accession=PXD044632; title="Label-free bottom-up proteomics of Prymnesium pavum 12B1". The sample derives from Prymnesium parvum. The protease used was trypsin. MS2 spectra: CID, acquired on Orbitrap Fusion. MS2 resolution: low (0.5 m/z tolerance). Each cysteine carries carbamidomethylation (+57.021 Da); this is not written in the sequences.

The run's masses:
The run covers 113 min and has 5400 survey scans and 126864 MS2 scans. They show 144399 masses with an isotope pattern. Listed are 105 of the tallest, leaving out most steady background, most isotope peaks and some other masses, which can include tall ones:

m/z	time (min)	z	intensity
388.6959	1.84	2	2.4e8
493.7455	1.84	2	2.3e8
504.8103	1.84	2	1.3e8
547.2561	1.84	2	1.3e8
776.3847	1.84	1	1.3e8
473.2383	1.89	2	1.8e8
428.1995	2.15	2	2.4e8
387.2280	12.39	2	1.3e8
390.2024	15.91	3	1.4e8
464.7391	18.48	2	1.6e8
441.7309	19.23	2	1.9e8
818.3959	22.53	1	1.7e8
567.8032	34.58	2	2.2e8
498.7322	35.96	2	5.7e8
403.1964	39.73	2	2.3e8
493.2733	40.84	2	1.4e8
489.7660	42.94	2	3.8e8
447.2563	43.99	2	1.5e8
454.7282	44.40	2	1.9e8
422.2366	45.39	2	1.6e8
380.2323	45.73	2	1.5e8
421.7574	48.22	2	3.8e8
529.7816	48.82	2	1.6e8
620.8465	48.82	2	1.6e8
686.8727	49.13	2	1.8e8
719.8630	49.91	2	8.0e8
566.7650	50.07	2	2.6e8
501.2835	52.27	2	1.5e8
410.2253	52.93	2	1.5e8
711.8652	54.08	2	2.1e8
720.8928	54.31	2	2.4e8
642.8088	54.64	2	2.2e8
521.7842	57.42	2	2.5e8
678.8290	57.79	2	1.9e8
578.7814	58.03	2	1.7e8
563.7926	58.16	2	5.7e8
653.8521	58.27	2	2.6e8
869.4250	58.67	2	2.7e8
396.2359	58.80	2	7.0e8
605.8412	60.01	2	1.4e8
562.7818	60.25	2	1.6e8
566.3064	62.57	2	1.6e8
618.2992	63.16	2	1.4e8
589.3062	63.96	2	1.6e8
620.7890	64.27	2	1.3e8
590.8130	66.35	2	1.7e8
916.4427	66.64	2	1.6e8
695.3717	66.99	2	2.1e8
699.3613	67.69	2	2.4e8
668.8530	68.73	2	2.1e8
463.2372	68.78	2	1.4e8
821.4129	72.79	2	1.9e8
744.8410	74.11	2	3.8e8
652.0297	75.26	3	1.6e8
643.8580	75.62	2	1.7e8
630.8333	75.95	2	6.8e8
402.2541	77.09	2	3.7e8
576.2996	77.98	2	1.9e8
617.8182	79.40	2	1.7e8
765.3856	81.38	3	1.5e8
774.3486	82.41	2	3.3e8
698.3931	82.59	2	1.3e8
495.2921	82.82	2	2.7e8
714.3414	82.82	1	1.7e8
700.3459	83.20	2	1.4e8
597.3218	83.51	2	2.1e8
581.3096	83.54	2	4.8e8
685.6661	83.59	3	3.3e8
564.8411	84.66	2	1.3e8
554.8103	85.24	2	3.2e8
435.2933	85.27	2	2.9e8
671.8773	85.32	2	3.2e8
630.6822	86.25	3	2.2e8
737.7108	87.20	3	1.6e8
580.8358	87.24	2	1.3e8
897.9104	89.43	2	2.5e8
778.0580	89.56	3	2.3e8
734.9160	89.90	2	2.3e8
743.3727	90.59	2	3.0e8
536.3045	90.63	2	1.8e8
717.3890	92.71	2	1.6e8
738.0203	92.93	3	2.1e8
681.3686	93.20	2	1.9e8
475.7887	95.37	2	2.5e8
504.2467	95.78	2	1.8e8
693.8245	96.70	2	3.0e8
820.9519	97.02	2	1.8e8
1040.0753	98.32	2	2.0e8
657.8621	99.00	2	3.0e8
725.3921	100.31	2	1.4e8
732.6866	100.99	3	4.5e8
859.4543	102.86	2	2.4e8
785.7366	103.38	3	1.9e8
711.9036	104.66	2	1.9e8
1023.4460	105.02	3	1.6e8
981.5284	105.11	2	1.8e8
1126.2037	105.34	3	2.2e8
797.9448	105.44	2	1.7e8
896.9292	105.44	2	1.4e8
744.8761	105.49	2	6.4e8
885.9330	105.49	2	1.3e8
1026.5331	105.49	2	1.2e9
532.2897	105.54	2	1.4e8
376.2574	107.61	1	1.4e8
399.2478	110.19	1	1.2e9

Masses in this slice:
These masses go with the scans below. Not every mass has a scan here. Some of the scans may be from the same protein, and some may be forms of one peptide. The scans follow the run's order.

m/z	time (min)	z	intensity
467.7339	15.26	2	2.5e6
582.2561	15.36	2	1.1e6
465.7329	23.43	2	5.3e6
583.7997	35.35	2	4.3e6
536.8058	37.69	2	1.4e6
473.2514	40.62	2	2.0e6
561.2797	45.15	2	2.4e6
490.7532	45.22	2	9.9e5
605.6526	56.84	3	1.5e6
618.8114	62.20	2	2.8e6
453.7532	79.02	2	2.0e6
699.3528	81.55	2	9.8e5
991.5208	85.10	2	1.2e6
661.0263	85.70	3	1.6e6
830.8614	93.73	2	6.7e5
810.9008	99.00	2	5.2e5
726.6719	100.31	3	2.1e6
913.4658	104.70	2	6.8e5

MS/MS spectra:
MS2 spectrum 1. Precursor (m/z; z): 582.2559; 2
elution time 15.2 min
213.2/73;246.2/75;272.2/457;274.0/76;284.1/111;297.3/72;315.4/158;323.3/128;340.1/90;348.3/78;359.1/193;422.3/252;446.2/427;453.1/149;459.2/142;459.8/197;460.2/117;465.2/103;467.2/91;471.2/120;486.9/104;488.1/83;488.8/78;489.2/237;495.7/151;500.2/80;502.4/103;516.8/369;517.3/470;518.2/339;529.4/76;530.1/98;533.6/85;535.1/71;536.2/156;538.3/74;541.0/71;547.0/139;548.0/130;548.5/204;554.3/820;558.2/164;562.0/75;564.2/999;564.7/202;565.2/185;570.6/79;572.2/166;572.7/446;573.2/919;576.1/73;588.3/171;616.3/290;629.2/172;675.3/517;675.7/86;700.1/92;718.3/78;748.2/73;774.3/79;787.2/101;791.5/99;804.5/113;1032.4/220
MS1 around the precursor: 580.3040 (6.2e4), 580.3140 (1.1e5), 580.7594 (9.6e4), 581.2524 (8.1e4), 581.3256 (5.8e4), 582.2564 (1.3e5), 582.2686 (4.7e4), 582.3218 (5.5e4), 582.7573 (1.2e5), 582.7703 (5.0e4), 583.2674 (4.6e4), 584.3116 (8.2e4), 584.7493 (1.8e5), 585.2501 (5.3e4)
Peak identities: b3 at 246.2; y2 at 272.2; y3 at 359.1; y4 at 446.2; y10^2 at 459.8; b6-18 at 471.2; b6 at 489.2; y12^2 at 516.8; y5 at 517.3; b7-18 at 558.2; parent-18^2 at 573.2; b7 at 576.1; y6 at 588.3; b8-18 at 629.2; y7 at 675.3; b9 at 718.3; y8 at 804.5; y12 at 1032.4
Proposed peptide: MGGGGESAASSPR
ID confidence: 99%

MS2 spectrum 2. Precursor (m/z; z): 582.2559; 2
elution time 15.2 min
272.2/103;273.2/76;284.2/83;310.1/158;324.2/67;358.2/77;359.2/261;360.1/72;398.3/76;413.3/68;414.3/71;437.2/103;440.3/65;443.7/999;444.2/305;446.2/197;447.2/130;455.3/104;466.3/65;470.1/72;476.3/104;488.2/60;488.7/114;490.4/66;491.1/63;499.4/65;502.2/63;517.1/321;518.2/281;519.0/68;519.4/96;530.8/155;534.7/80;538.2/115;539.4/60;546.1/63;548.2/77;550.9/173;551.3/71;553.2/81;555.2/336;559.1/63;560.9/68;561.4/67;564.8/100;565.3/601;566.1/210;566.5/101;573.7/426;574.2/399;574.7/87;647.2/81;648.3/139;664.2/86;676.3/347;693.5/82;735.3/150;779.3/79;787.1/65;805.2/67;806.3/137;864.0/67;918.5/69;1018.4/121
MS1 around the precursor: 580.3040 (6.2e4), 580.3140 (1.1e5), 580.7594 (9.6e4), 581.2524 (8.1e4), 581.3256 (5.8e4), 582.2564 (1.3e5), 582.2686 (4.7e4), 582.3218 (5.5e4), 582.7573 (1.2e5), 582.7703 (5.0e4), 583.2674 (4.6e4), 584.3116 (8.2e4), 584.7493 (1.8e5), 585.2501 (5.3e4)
The same precursor as scan 1 and at about the same time. Shared peaks include scan 1's y2, y3, y4 and y5.
Peak identities: y2 at 272.2; y3 at 359.2; y4 at 446.2; y11^2 at 488.2; y5 at 517.1; a7 at 548.2; parent-18^2 at 573.7; parent-17^2 at 574.2; b8 at 647.2; b10 at 805.2; y10 at 918.5
Proposed peptide: MGGGGESAASSPR
ID confidence: 99%

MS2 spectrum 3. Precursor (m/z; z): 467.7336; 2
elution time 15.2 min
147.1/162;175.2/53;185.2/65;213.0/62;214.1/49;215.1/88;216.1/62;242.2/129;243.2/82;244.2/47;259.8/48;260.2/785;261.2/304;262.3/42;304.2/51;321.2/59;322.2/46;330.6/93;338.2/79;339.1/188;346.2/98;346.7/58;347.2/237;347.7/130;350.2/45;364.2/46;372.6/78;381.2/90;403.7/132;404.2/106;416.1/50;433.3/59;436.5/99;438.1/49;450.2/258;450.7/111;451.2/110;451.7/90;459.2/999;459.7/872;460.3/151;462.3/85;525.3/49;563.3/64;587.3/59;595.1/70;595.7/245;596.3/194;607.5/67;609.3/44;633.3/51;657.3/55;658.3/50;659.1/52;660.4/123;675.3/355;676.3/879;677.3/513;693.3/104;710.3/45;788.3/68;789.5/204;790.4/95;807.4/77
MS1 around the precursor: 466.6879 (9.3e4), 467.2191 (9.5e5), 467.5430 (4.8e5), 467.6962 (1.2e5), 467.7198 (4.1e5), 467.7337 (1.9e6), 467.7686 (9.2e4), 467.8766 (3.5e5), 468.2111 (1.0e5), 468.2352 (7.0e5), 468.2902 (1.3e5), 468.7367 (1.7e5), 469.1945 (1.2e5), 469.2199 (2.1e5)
Peak identities: y1 at 147.1; b2-18 at 242.2; b2 at 260.2; b3 at 347.2; y3 at 404.2; parent-18^2 at 459.2; b6 at 660.4; y6 at 675.3; b7 at 788.3
Proposed peptide: MQSLAEQK
ID confidence: 75%

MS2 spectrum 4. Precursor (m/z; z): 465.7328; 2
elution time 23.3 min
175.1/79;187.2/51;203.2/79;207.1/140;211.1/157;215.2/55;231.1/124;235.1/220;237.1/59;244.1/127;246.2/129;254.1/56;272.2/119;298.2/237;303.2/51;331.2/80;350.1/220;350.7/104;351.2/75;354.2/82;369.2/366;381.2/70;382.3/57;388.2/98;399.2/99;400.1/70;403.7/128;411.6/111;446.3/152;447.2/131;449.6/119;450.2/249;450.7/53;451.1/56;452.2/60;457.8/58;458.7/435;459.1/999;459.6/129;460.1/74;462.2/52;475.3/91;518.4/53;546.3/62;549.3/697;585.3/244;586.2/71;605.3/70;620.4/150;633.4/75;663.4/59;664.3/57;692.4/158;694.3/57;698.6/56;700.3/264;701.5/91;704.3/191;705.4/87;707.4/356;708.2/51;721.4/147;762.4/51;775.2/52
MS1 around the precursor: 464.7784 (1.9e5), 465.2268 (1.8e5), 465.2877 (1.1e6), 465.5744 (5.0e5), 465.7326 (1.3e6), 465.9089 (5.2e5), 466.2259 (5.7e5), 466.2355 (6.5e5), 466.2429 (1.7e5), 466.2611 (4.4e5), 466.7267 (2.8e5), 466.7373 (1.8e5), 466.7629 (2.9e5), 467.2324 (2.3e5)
Peak identities: no ion series assigned
Proposed peptide: no reliable match

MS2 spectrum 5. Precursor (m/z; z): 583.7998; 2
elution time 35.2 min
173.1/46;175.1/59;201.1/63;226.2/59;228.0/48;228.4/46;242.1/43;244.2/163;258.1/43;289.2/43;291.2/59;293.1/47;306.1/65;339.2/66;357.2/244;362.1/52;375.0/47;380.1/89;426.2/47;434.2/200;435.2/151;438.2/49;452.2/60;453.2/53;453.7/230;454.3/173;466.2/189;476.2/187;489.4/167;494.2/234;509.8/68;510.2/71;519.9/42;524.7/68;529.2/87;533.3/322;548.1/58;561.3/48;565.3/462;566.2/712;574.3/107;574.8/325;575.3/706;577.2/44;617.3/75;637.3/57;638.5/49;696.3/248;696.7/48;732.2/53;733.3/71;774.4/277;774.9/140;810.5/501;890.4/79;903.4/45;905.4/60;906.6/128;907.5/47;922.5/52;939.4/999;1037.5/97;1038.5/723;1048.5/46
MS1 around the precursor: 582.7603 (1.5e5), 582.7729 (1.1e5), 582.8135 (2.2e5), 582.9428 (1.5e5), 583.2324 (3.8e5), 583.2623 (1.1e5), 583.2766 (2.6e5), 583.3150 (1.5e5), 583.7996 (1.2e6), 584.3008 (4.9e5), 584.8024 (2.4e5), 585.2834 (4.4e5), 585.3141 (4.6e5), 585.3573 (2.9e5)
Peak identities: no ion series assigned
Proposed peptide: unidentified

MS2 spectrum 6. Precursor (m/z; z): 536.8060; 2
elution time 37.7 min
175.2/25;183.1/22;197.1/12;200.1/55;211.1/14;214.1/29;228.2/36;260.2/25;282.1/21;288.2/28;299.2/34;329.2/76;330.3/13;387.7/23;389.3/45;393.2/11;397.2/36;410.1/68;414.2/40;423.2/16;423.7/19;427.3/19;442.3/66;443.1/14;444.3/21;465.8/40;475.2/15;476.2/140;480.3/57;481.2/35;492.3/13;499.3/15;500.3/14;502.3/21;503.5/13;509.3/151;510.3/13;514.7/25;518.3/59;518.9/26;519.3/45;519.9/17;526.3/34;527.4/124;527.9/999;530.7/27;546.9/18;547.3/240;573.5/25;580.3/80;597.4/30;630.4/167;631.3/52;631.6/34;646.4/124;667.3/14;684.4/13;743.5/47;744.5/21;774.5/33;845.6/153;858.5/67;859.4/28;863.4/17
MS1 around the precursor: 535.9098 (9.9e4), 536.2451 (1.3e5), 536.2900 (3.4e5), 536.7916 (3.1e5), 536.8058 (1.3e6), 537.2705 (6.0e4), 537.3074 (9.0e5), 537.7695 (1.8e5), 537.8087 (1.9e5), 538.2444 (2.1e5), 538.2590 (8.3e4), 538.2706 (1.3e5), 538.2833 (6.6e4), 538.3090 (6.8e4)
Peak identities: y1 at 175.2; a2 at 200.1; b2 at 228.2; b3-17 at 282.1; y2 at 288.2; b3 at 299.2; y3 at 389.3; y4 at 476.2; b5-17 at 509.3; b5-17 M+1 at 510.3; b5 at 526.3; parent-18^2 at 527.9; y5 at 547.3; b6-17 at 580.3; b6 at 597.4; y6 at 646.4; b7 at 684.4; y7 at 774.5; y8 at 845.6
Proposed peptide: QVAQVASTIR
ID confidence: 99%

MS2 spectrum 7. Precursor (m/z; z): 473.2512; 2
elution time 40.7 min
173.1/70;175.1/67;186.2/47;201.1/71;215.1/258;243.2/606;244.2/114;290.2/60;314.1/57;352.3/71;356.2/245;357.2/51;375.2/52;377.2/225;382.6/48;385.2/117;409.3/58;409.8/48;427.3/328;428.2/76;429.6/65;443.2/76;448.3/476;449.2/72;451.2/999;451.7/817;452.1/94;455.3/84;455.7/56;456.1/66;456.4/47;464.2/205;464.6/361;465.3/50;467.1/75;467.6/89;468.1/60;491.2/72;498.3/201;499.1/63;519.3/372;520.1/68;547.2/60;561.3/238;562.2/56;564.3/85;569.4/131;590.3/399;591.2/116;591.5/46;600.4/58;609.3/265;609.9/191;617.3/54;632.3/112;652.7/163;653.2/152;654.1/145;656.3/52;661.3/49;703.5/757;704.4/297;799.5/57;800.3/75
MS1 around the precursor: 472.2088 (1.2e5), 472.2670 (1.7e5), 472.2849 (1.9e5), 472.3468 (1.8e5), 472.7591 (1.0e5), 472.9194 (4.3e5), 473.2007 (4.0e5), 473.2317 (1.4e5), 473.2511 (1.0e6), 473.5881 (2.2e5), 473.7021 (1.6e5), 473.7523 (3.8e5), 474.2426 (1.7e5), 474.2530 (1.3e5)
Peak identities: y1 at 175.1; a2 at 215.1; b2 at 243.2; y2 at 290.2; y7^2 at 352.3; b3 at 356.2; b3 M+1 at 357.2; y3 at 377.2; b4-18 at 409.3; b4 at 427.3; b4 M+1 at 428.2; y4 at 448.3; y4 M+1 at 449.2; parent-18^2 at 464.6; b5 at 498.3; y5 at 519.3; y5 M+1 at 520.1; b6 at 569.4; y6 at 590.3; y6 M+1 at 591.2; b7 at 656.3; y7 at 703.5; y7 M+1 at 704.4
Proposed peptide: LELAAASDR
ID confidence: 99%

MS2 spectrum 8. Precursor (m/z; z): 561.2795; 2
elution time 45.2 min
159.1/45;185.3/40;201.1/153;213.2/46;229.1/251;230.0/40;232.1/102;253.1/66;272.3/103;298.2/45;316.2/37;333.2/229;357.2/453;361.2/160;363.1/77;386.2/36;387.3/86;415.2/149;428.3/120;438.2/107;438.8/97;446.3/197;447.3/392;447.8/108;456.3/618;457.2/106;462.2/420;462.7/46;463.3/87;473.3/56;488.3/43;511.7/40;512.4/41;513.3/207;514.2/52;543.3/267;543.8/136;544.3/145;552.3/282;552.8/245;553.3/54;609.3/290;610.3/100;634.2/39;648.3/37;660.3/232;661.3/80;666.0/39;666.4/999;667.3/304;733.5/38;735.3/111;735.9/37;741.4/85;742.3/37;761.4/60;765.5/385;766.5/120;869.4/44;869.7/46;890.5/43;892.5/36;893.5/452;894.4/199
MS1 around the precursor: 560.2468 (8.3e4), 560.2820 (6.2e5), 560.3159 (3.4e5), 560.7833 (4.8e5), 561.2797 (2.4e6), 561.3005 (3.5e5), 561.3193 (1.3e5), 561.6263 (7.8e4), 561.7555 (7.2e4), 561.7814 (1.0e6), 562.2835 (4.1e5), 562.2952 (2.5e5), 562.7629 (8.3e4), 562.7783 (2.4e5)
Peak identities: a2 at 201.1; b2 at 229.1; y2 at 232.1; b3 at 357.2; y3 at 361.2; a4 at 428.3; b4-18 at 438.2; y8^2 at 447.3; b4 at 456.3; b4 M+1 at 457.2; y4 at 462.2; y9^2 at 511.7; b5 at 513.3; b5 M+1 at 514.2; parent-18^2 at 552.3; y5 at 609.3; y5 M+1 at 610.3; y6-18 at 648.3; b6 at 660.3; b6 M+1 at 661.3; y6 at 666.4; y6 M+1 at 667.3; a7 at 733.5; b7 at 761.4; y7 at 765.5; y7 M+1 at 766.5; b8 at 890.5; y8 at 893.5; y8 M+1 at 894.4
Proposed peptide: VEQVGFTEGR
ID confidence: 99%

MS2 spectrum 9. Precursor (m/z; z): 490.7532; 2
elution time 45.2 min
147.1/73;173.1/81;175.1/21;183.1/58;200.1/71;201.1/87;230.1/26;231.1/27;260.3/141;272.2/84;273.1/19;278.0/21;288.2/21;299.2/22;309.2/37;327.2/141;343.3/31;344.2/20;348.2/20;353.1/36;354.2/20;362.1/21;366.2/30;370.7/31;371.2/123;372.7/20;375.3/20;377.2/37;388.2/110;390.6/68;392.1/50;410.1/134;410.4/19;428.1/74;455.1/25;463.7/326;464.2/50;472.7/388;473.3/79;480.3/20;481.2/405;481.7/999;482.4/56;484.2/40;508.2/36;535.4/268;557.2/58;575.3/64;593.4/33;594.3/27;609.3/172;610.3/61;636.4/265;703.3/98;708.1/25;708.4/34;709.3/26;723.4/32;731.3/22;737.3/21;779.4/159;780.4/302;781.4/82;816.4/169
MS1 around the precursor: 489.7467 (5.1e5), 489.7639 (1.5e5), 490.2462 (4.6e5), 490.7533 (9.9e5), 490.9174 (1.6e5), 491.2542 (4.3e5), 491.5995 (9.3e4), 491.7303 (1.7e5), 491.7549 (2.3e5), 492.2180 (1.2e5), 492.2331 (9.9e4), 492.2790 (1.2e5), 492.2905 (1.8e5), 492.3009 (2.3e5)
Peak identities: y1 at 147.1; a2 at 173.1; b2-18 at 183.1; b2 at 201.1; a3 at 230.1; y2 at 260.3; b4-18 at 327.2; y3-17 at 371.2; y3 at 388.2; parent-18^2 at 481.7; y4 at 535.4; b6-18 at 575.3; b6 at 593.4; y5 at 636.4; b7-18 at 703.3; y6 at 723.4; y7 at 780.4; y7 M+1 at 781.4; b8-18 at 816.4
Proposed peptide: EAGSTFQLK
ID confidence: 99%

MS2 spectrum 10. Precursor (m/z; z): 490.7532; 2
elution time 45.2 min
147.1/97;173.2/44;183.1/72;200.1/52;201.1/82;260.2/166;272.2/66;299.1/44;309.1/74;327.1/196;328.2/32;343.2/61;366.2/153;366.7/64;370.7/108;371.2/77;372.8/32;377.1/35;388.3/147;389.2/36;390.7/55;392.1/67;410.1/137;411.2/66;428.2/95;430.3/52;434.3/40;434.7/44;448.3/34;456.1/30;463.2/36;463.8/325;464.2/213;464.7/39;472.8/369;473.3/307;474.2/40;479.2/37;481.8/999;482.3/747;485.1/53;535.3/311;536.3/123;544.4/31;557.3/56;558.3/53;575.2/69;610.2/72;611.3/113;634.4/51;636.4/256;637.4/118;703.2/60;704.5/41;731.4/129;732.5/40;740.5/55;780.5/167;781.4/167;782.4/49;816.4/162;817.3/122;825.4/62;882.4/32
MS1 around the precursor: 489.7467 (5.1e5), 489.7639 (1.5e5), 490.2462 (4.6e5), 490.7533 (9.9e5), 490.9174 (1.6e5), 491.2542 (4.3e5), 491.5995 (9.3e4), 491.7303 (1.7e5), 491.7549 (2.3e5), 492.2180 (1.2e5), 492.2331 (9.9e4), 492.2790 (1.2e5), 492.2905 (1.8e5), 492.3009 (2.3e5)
The same precursor as scan 9 and at about the same time. Recurring here: that scan's b2, y1, y2, y3, y4, y5 and y7.
Peak identities: y1 at 147.1; a2 at 173.2; b2-18 at 183.1; b2 at 201.1; y2 at 260.2; b4-18 at 327.1; y3-17 at 371.2; y3 at 388.3; y3 M+1 at 389.2; y7^2 at 390.7; b5-18 at 428.2; parent-18^2 at 481.8; y4 at 535.3; y4 M+1 at 536.3; b6-18 at 575.2; y5 at 636.4; y5 M+1 at 637.4; y7 at 780.5; b8-18 at 816.4
Proposed peptide: EAGSTFQLK
ID confidence: 99%

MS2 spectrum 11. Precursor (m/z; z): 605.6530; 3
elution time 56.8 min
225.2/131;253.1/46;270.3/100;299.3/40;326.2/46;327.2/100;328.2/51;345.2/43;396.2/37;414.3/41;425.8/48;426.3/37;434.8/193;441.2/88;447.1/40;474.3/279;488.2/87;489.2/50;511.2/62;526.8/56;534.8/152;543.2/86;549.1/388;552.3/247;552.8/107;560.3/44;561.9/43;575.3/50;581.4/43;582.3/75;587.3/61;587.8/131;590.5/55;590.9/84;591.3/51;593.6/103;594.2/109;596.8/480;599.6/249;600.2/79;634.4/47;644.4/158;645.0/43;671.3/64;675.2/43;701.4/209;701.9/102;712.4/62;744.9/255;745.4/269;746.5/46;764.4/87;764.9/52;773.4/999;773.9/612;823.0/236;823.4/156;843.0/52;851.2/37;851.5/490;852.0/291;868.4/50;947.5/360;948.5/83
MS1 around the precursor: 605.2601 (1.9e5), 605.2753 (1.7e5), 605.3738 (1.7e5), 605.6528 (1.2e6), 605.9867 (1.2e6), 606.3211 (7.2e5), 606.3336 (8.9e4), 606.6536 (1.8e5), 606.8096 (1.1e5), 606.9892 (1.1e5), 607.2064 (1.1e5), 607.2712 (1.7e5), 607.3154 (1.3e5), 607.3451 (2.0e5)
Peak identities: b3 at 270.3; b4 at 327.2; b5-18 at 396.2; b5 at 414.3; b9^2 at 434.8; y4 or y9^2 at 474.3; b11^2 at 526.8; y16^3 at 549.1; y10^2 at 552.3; y5 at 575.3; b7-18 at 581.4; b7-17 at 582.3; y12^2 at 644.4; y13^2 at 701.4; b8 at 712.4; y14^2 at 744.9; y15^2 at 773.4; y16^2 at 823.0; y17^2 at 851.5; y9 at 947.5; y9 M+1 at 948.5
Proposed peptide: IGVGSNALRPSSTTPAMR
ID confidence: 99%

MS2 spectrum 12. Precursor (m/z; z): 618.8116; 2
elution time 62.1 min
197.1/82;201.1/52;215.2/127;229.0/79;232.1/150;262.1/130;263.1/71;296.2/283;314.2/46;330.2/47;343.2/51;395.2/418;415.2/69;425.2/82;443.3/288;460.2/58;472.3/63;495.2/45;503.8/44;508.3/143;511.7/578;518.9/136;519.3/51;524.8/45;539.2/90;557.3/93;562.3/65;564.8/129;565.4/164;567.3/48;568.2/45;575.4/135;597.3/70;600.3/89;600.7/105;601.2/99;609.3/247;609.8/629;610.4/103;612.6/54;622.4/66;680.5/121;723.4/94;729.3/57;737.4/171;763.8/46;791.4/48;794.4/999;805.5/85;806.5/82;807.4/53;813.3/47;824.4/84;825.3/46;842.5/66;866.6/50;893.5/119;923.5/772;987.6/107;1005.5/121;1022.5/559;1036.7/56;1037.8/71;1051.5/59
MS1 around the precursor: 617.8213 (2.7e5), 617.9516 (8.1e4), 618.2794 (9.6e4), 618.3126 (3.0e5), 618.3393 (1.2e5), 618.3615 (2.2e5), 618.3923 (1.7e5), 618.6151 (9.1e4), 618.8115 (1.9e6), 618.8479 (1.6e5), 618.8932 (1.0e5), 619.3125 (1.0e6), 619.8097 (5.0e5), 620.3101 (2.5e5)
Peak identities: b2-18 at 197.1; b2 at 215.2; y2 at 232.1; b3-18 at 296.2; b3 at 314.2; y3 at 395.2; a4 at 415.2; b4-18 at 425.2; b4 at 443.3; a5 at 472.3; y4 at 508.3; y9^2 at 511.7; y10^2 at 562.3; b6-18 at 597.3; parent-18^2 at 609.8; y5 at 622.4; b7 at 729.3; y6 at 737.4; y7 at 794.4; b8-18 at 824.4; b8-18 M+1 at 825.3; b8 at 842.5; y8 at 923.5; b9-18 at 987.6; b9 at 1005.5; y9 at 1022.5
Proposed peptide: LTVEGDNLYGR
ID confidence: 99%

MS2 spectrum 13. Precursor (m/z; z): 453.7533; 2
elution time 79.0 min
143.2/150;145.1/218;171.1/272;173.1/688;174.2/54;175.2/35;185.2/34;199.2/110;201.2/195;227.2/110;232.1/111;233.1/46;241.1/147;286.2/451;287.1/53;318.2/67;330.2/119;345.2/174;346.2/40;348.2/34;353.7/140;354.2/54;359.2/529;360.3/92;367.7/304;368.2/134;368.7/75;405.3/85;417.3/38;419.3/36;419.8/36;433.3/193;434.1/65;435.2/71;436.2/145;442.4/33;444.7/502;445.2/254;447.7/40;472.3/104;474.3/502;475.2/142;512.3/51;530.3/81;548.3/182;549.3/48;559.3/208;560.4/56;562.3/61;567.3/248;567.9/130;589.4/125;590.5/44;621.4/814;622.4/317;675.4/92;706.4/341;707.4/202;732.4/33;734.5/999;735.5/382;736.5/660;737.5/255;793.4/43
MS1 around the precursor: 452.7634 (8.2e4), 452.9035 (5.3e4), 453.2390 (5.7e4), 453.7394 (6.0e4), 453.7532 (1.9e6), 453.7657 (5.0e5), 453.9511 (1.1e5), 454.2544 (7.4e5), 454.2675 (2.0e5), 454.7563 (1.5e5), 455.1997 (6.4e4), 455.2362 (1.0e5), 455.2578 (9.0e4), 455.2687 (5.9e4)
Peak identities: a2 at 145.1; b2 at 173.1; y2 at 232.1; b3 at 286.2; y3 at 345.2; y6^2 at 367.7; a4 at 405.3; b4 at 433.3; b4 M+1 at 434.1; parent-18^2 at 444.7; y4 at 474.3; y4 M+1 at 475.2; b5 at 562.3; y5 at 621.4; y5 M+1 at 622.4; b6 at 675.4; b7 at 732.4; y6 at 734.5; y6 M+1 at 735.5
Proposed peptide: TALFELGR
ID confidence: 99%

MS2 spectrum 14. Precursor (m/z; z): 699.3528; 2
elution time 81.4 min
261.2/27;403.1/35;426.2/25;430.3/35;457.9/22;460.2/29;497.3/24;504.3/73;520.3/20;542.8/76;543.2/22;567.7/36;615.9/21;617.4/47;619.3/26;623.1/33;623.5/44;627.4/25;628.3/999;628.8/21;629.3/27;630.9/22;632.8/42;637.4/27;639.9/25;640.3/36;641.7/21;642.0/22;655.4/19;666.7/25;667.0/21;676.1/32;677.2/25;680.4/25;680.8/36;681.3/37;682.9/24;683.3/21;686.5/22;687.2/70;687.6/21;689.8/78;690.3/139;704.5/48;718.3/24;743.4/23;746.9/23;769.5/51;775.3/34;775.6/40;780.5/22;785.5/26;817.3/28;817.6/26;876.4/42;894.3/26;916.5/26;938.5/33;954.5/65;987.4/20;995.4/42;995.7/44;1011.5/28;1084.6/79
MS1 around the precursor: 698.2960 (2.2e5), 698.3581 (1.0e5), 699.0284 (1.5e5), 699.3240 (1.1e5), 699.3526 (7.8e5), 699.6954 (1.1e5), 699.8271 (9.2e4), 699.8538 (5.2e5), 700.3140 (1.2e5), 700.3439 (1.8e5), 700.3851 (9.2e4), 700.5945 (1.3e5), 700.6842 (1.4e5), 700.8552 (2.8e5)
Peak identities: b4 at 403.1; b5 at 460.2; y4 at 504.3; y5 at 617.4; b6 at 623.1; y11^2 at 628.3; parent-18^2 at 690.3; y6 at 704.5; b9-18 at 876.4; b9 at 894.3; y8 at 938.5
Proposed peptide: AAPYGYASIDLTR
ID confidence: 99%

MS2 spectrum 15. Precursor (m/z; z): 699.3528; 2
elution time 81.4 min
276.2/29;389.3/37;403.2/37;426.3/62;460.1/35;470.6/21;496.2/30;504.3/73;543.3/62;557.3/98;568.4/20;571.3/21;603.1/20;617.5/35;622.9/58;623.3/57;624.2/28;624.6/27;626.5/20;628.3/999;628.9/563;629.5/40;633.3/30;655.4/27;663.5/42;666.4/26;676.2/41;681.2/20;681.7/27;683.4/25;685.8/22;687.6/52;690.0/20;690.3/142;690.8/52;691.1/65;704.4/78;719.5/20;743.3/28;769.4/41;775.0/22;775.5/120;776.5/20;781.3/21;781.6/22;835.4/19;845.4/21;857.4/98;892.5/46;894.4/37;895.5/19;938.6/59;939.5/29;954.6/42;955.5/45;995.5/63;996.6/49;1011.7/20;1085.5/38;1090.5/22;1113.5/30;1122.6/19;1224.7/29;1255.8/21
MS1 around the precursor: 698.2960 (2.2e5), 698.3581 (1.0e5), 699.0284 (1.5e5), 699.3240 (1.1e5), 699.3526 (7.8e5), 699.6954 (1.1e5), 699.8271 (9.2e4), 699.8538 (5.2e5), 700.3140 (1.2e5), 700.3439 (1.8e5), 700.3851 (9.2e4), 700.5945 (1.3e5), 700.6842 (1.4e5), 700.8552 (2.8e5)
The same precursor as scan 14 and at about the same time. Recurring here: scan 14's b4, b6, b9, y4, y5, y6, y8 and y11^2.
Peak identities: y2 at 276.2; y3 at 389.3; b4 at 403.2; y4 at 504.3; y5 at 617.5; b6 at 623.3; b6 M+1 at 624.2; y11^2 at 628.3; parent-18^2 at 690.3; y6 at 704.4; y7 at 775.5; y7 M+1 at 776.5; b9 at 894.4; b9 M+1 at 895.5; y8 at 938.6; y8 M+1 at 939.5; y9 at 995.5; y9 M+1 at 996.6; b11 at 1122.6; y11 at 1255.8
Proposed peptide: AAPYGYASIDLTR
ID confidence: 99%

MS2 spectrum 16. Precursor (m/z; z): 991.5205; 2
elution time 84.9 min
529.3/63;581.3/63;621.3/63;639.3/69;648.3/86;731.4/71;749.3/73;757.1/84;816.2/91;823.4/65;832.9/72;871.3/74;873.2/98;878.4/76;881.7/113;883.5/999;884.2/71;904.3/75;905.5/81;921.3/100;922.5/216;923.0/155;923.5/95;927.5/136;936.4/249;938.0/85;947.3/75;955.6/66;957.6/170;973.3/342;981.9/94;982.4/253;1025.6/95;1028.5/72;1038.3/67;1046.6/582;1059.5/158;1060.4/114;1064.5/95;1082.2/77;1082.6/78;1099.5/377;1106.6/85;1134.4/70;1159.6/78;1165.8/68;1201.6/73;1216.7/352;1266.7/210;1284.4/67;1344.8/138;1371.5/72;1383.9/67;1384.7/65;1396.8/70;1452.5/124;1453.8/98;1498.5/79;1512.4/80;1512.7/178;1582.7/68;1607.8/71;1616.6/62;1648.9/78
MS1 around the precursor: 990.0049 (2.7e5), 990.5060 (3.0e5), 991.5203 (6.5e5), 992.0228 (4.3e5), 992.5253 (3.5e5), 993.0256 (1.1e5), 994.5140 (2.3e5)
Peak identities: y5 at 529.3; b6-17 at 621.3; b7-17 at 749.3; y14^2 at 757.1; b8 at 823.4; y8 at 883.5; b9 at 936.4; parent-18^2 at 982.4; y9-18 at 1028.5; y9 at 1046.6; b10-17 at 1082.6; b10 at 1099.5; y10 at 1159.6; y11 at 1216.7; y12 at 1344.8; b13 at 1453.8; y14 at 1512.7
Proposed peptide: LQNNPAQGLYPQEALVAR
ID confidence: 90%

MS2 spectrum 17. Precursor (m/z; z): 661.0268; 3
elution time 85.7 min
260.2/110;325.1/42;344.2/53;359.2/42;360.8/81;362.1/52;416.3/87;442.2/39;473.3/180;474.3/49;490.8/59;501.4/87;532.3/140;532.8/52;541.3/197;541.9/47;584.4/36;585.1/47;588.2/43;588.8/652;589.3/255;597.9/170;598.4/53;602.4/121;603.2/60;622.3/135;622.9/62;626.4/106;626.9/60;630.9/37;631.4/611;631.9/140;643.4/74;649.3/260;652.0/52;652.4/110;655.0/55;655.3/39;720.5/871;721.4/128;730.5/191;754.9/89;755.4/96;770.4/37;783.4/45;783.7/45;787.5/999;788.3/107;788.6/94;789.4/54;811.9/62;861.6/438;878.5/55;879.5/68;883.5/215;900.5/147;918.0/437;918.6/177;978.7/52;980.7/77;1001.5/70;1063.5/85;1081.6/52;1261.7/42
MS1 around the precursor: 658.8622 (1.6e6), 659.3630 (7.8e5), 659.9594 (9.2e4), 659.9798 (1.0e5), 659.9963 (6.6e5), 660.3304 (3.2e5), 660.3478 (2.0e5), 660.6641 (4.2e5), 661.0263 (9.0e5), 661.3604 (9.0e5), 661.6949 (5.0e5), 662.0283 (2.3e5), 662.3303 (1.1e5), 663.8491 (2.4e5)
Peak identities: y2 at 260.2; y3 at 359.2; b7^2 at 360.8; y4 at 416.3; y5 at 473.3; y5 M+1 at 474.3; b9^2 at 490.8; y10^2 at 501.4; b10-18^2 at 532.3; b10^2 at 541.3; y6-18 at 584.4; b11-18^2 at 588.8; b11^2 at 597.9; y6 at 602.4; y6 M+1 at 603.2; b12^2 at 626.4; y12^2 at 631.4; b6 at 649.3; b7 at 720.5; b7 M+1 at 721.4; y7 at 730.5; b14^2 at 754.9; y8-17 at 770.4; b15^2 at 783.4; y8 at 787.5; b16^2 at 811.9; b17^2 at 861.6; y9-17 at 883.5; y9 at 900.5; b18^2 at 918.0; b9 at 980.7; y10 at 1001.5; b10-18 at 1063.5; b10 at 1081.6; y12 at 1261.7
Proposed peptide: HVVEALAPYTLGQEGGVLK
ID confidence: 99%

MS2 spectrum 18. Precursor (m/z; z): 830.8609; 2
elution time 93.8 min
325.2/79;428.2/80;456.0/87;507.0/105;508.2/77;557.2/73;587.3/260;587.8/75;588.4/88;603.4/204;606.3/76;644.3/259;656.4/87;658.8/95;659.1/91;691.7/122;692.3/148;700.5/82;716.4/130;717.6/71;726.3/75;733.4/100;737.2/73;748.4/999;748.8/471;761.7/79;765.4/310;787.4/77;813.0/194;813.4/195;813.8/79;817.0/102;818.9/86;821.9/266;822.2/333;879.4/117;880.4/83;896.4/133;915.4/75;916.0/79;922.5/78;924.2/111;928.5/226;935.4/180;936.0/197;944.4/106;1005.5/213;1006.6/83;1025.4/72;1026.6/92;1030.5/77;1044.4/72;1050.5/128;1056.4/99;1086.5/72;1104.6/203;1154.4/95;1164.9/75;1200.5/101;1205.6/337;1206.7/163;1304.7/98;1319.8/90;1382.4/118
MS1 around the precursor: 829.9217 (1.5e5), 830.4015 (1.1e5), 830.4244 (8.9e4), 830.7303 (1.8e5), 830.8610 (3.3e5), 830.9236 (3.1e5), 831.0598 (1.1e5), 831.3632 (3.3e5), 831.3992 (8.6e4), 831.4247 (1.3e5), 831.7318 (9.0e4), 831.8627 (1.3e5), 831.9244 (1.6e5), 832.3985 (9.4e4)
Peak identities: y4 at 507.0; b6-18 at 587.3; b7-18 at 644.3; b8-17 at 716.4; b8-17 M+1 at 717.6; b8 at 733.4; y6-17 at 748.4; y6 at 765.4; parent-18^2 at 822.2; b9-17 at 879.4; b9-17 M+1 at 880.4; b9 at 896.4; y7 at 928.5; b10 at 1025.4; y9 at 1056.4; b11 at 1154.4; y11 at 1200.5; b13 at 1382.4
Proposed peptide: FANQGSGAYEENNLF
ID confidence: 99%

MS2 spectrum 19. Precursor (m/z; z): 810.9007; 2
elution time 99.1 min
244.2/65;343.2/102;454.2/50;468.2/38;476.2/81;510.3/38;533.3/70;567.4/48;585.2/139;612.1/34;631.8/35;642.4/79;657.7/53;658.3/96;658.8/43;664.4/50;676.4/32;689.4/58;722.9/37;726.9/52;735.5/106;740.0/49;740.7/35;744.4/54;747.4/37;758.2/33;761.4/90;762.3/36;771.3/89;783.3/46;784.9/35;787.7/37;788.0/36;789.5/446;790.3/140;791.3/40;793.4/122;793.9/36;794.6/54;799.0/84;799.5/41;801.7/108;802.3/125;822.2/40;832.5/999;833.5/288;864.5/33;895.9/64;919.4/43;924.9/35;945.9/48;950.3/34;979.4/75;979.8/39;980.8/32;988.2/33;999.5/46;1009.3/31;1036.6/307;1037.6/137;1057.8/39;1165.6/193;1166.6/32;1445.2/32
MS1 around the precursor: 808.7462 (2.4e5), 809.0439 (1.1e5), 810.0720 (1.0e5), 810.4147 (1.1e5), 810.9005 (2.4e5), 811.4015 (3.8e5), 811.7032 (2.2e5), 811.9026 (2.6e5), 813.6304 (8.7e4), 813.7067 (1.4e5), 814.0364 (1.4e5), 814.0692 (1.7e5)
Peak identities: b2 at 244.2; b3 at 343.2; y4 at 476.2; b5-18 at 567.4; b5 at 585.2; b6 at 642.4; y13^2 at 689.4; y7 at 735.5; a7 at 761.4; b7-18 at 771.3; b7 at 789.5; b7 M+1 at 790.3; parent-18^2 at 801.7; y8 at 832.5; y8 M+1 at 833.5; y10 at 1036.6; y10 M+1 at 1037.6; y11 at 1165.6; y11 M+1 at 1166.6
Proposed peptide: GWVLEGFPSTATEAR
ID confidence: 99%

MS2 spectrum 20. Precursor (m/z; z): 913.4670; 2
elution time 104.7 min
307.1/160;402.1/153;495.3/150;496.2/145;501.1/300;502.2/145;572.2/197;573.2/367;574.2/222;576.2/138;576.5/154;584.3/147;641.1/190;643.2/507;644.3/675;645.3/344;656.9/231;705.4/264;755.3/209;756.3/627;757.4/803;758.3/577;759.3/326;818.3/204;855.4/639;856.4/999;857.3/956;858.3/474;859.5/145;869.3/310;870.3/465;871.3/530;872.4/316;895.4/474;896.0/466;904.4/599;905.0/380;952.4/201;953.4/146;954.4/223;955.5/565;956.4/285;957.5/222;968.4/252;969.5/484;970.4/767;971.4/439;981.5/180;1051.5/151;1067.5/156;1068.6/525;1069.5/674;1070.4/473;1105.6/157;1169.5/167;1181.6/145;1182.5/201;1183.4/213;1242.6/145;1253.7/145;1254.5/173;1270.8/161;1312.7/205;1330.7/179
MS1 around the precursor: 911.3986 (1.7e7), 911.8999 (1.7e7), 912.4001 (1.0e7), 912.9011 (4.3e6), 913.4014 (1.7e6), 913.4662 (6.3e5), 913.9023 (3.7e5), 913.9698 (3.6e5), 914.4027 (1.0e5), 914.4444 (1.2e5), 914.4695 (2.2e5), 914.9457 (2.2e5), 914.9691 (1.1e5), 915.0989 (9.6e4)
Peak identities: y4 at 576.2; y5 at 705.4; y6 at 818.3; parent-18^2 at 904.4; y7 at 981.5; y8-17 at 1051.5; y8 at 1068.6; y9 at 1169.5; y10 at 1270.8
Proposed peptide: ISELLTTSYLEQICR
ID confidence: 99%

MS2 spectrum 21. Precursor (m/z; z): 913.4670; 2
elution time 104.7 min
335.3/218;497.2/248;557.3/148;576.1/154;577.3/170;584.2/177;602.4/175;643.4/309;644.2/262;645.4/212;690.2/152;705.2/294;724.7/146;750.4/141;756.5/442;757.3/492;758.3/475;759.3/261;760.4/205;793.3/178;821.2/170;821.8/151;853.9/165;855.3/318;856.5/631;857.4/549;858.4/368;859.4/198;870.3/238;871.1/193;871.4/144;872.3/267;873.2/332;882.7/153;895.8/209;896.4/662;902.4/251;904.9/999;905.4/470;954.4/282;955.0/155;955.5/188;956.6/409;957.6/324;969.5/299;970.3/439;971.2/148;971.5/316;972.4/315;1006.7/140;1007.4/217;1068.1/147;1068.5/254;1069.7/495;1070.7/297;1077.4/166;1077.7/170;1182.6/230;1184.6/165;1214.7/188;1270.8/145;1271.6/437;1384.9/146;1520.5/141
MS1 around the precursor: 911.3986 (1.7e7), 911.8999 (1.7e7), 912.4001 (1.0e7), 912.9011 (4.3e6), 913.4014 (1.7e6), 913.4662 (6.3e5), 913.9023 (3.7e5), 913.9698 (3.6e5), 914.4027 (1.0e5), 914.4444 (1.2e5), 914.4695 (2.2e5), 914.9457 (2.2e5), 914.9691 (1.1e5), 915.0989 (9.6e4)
The same precursor as scan 20 and at about the same time. Recurring here: scan 20's y4, y5, y8 and y10.
Peak identities: y2 at 335.3; y4 at 576.1; y5 at 705.2; parent-18^2 at 904.9; parent-17^2 at 905.4; y8 at 1068.5; y10 at 1270.8
Proposed peptide: ISELLTTSYLEQICR
ID confidence: 90%

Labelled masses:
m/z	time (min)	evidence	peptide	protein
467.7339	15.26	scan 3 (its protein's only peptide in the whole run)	MQSLAEQK (uncertain)	Uncharacterized protein (A0AB34K4E9), if the peptide is right (rests on one peptide)
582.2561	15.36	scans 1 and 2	MGGGGESAASSPR	ATPase F1/V1/A1 complex alpha/beta subunit nucleotide-binding domain-containing protein (A0AB34INF8)
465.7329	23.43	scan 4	no label	-
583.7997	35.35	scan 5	no label	-
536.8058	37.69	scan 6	QVAQVASTIR	ABC1 atypical kinase-like domain-containing protein (A0AB34K1K6)
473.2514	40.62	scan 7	LELAAASDR	ATPase F1/V1/A1 complex alpha/beta subunit nucleotide-binding domain-containing protein (A0AB34INF8)
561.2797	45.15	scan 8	VEQVGFTEGR	Peptidase M20 dimerisation domain-containing protein (A0AB34J9Q2)
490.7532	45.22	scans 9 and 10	EAGSTFQLK	Beta-lactamase-related domain-containing protein (A0AB34JCC4)
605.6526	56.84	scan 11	IGVGSNALRPSSTTPAMR	ATPase F1/V1/A1 complex alpha/beta subunit nucleotide-binding domain-containing protein (A0AB34INF8)
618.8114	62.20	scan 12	LTVEGDNLYGR	Peptidase M20 dimerisation domain-containing protein (A0AB34J9Q2)
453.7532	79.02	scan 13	TALFELGR	ABC1 atypical kinase-like domain-containing protein (A0AB34K1K6)
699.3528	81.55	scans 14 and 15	AAPYGYASIDLTR	Beta-lactamase-related domain-containing protein (A0AB34JCC4)
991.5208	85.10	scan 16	LQNNPAQGLYPQEALVAR	Peptidase M20 dimerisation domain-containing protein (A0AB34J9Q2)
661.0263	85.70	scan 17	HVVEALAPYTLGQEGGVLK	Peptidase M20 dimerisation domain-containing protein (A0AB34J9Q2)
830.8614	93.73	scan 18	FANQGSGAYEENNLF	ABC1 atypical kinase-like domain-containing protein (A0AB34K1K6)
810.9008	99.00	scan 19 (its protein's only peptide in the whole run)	GWVLEGFPSTATEAR	Adenylate kinase (A0AB34JBK0) (rests on one peptide)
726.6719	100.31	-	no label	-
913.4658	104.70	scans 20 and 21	ISELLTTSYLEQICR	ABC1 atypical kinase-like domain-containing protein (A0AB34K1K6)

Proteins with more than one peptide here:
- Scans 1, 2, 7 and 11: 3 peptides of ATPase F1/V1/A1 complex alpha/beta subunit nucleotide-binding domain-containing protein (AB1Y20_011074, A0AB34INF8). These scans cover residues 145-157, 463-480 and 488-496 of its 624 residues.
- Scans 6, 13, 18, 20 and 21: 4 peptides of ABC1 atypical kinase-like domain-containing protein (AB1Y20_015467, A0AB34K1K6). These scans cover residues 366-380, 564-571, 589-598 and 680-694 of its 694 residues.
- Scans 8, 12, 16 and 17: 4 peptides of Peptidase M20 dimerisation domain-containing protein (AB1Y20_004165, A0AB34J9Q2). These scans cover residues 25-71 and 111-121 of its 431 residues.
- Scans 9, 10, 14 and 15: 2 peptides of Beta-lactamase-related domain-containing protein (AB1Y20_022942, A0AB34JCC4). These scans cover residues 103-111 and 163-175 of its 431 residues.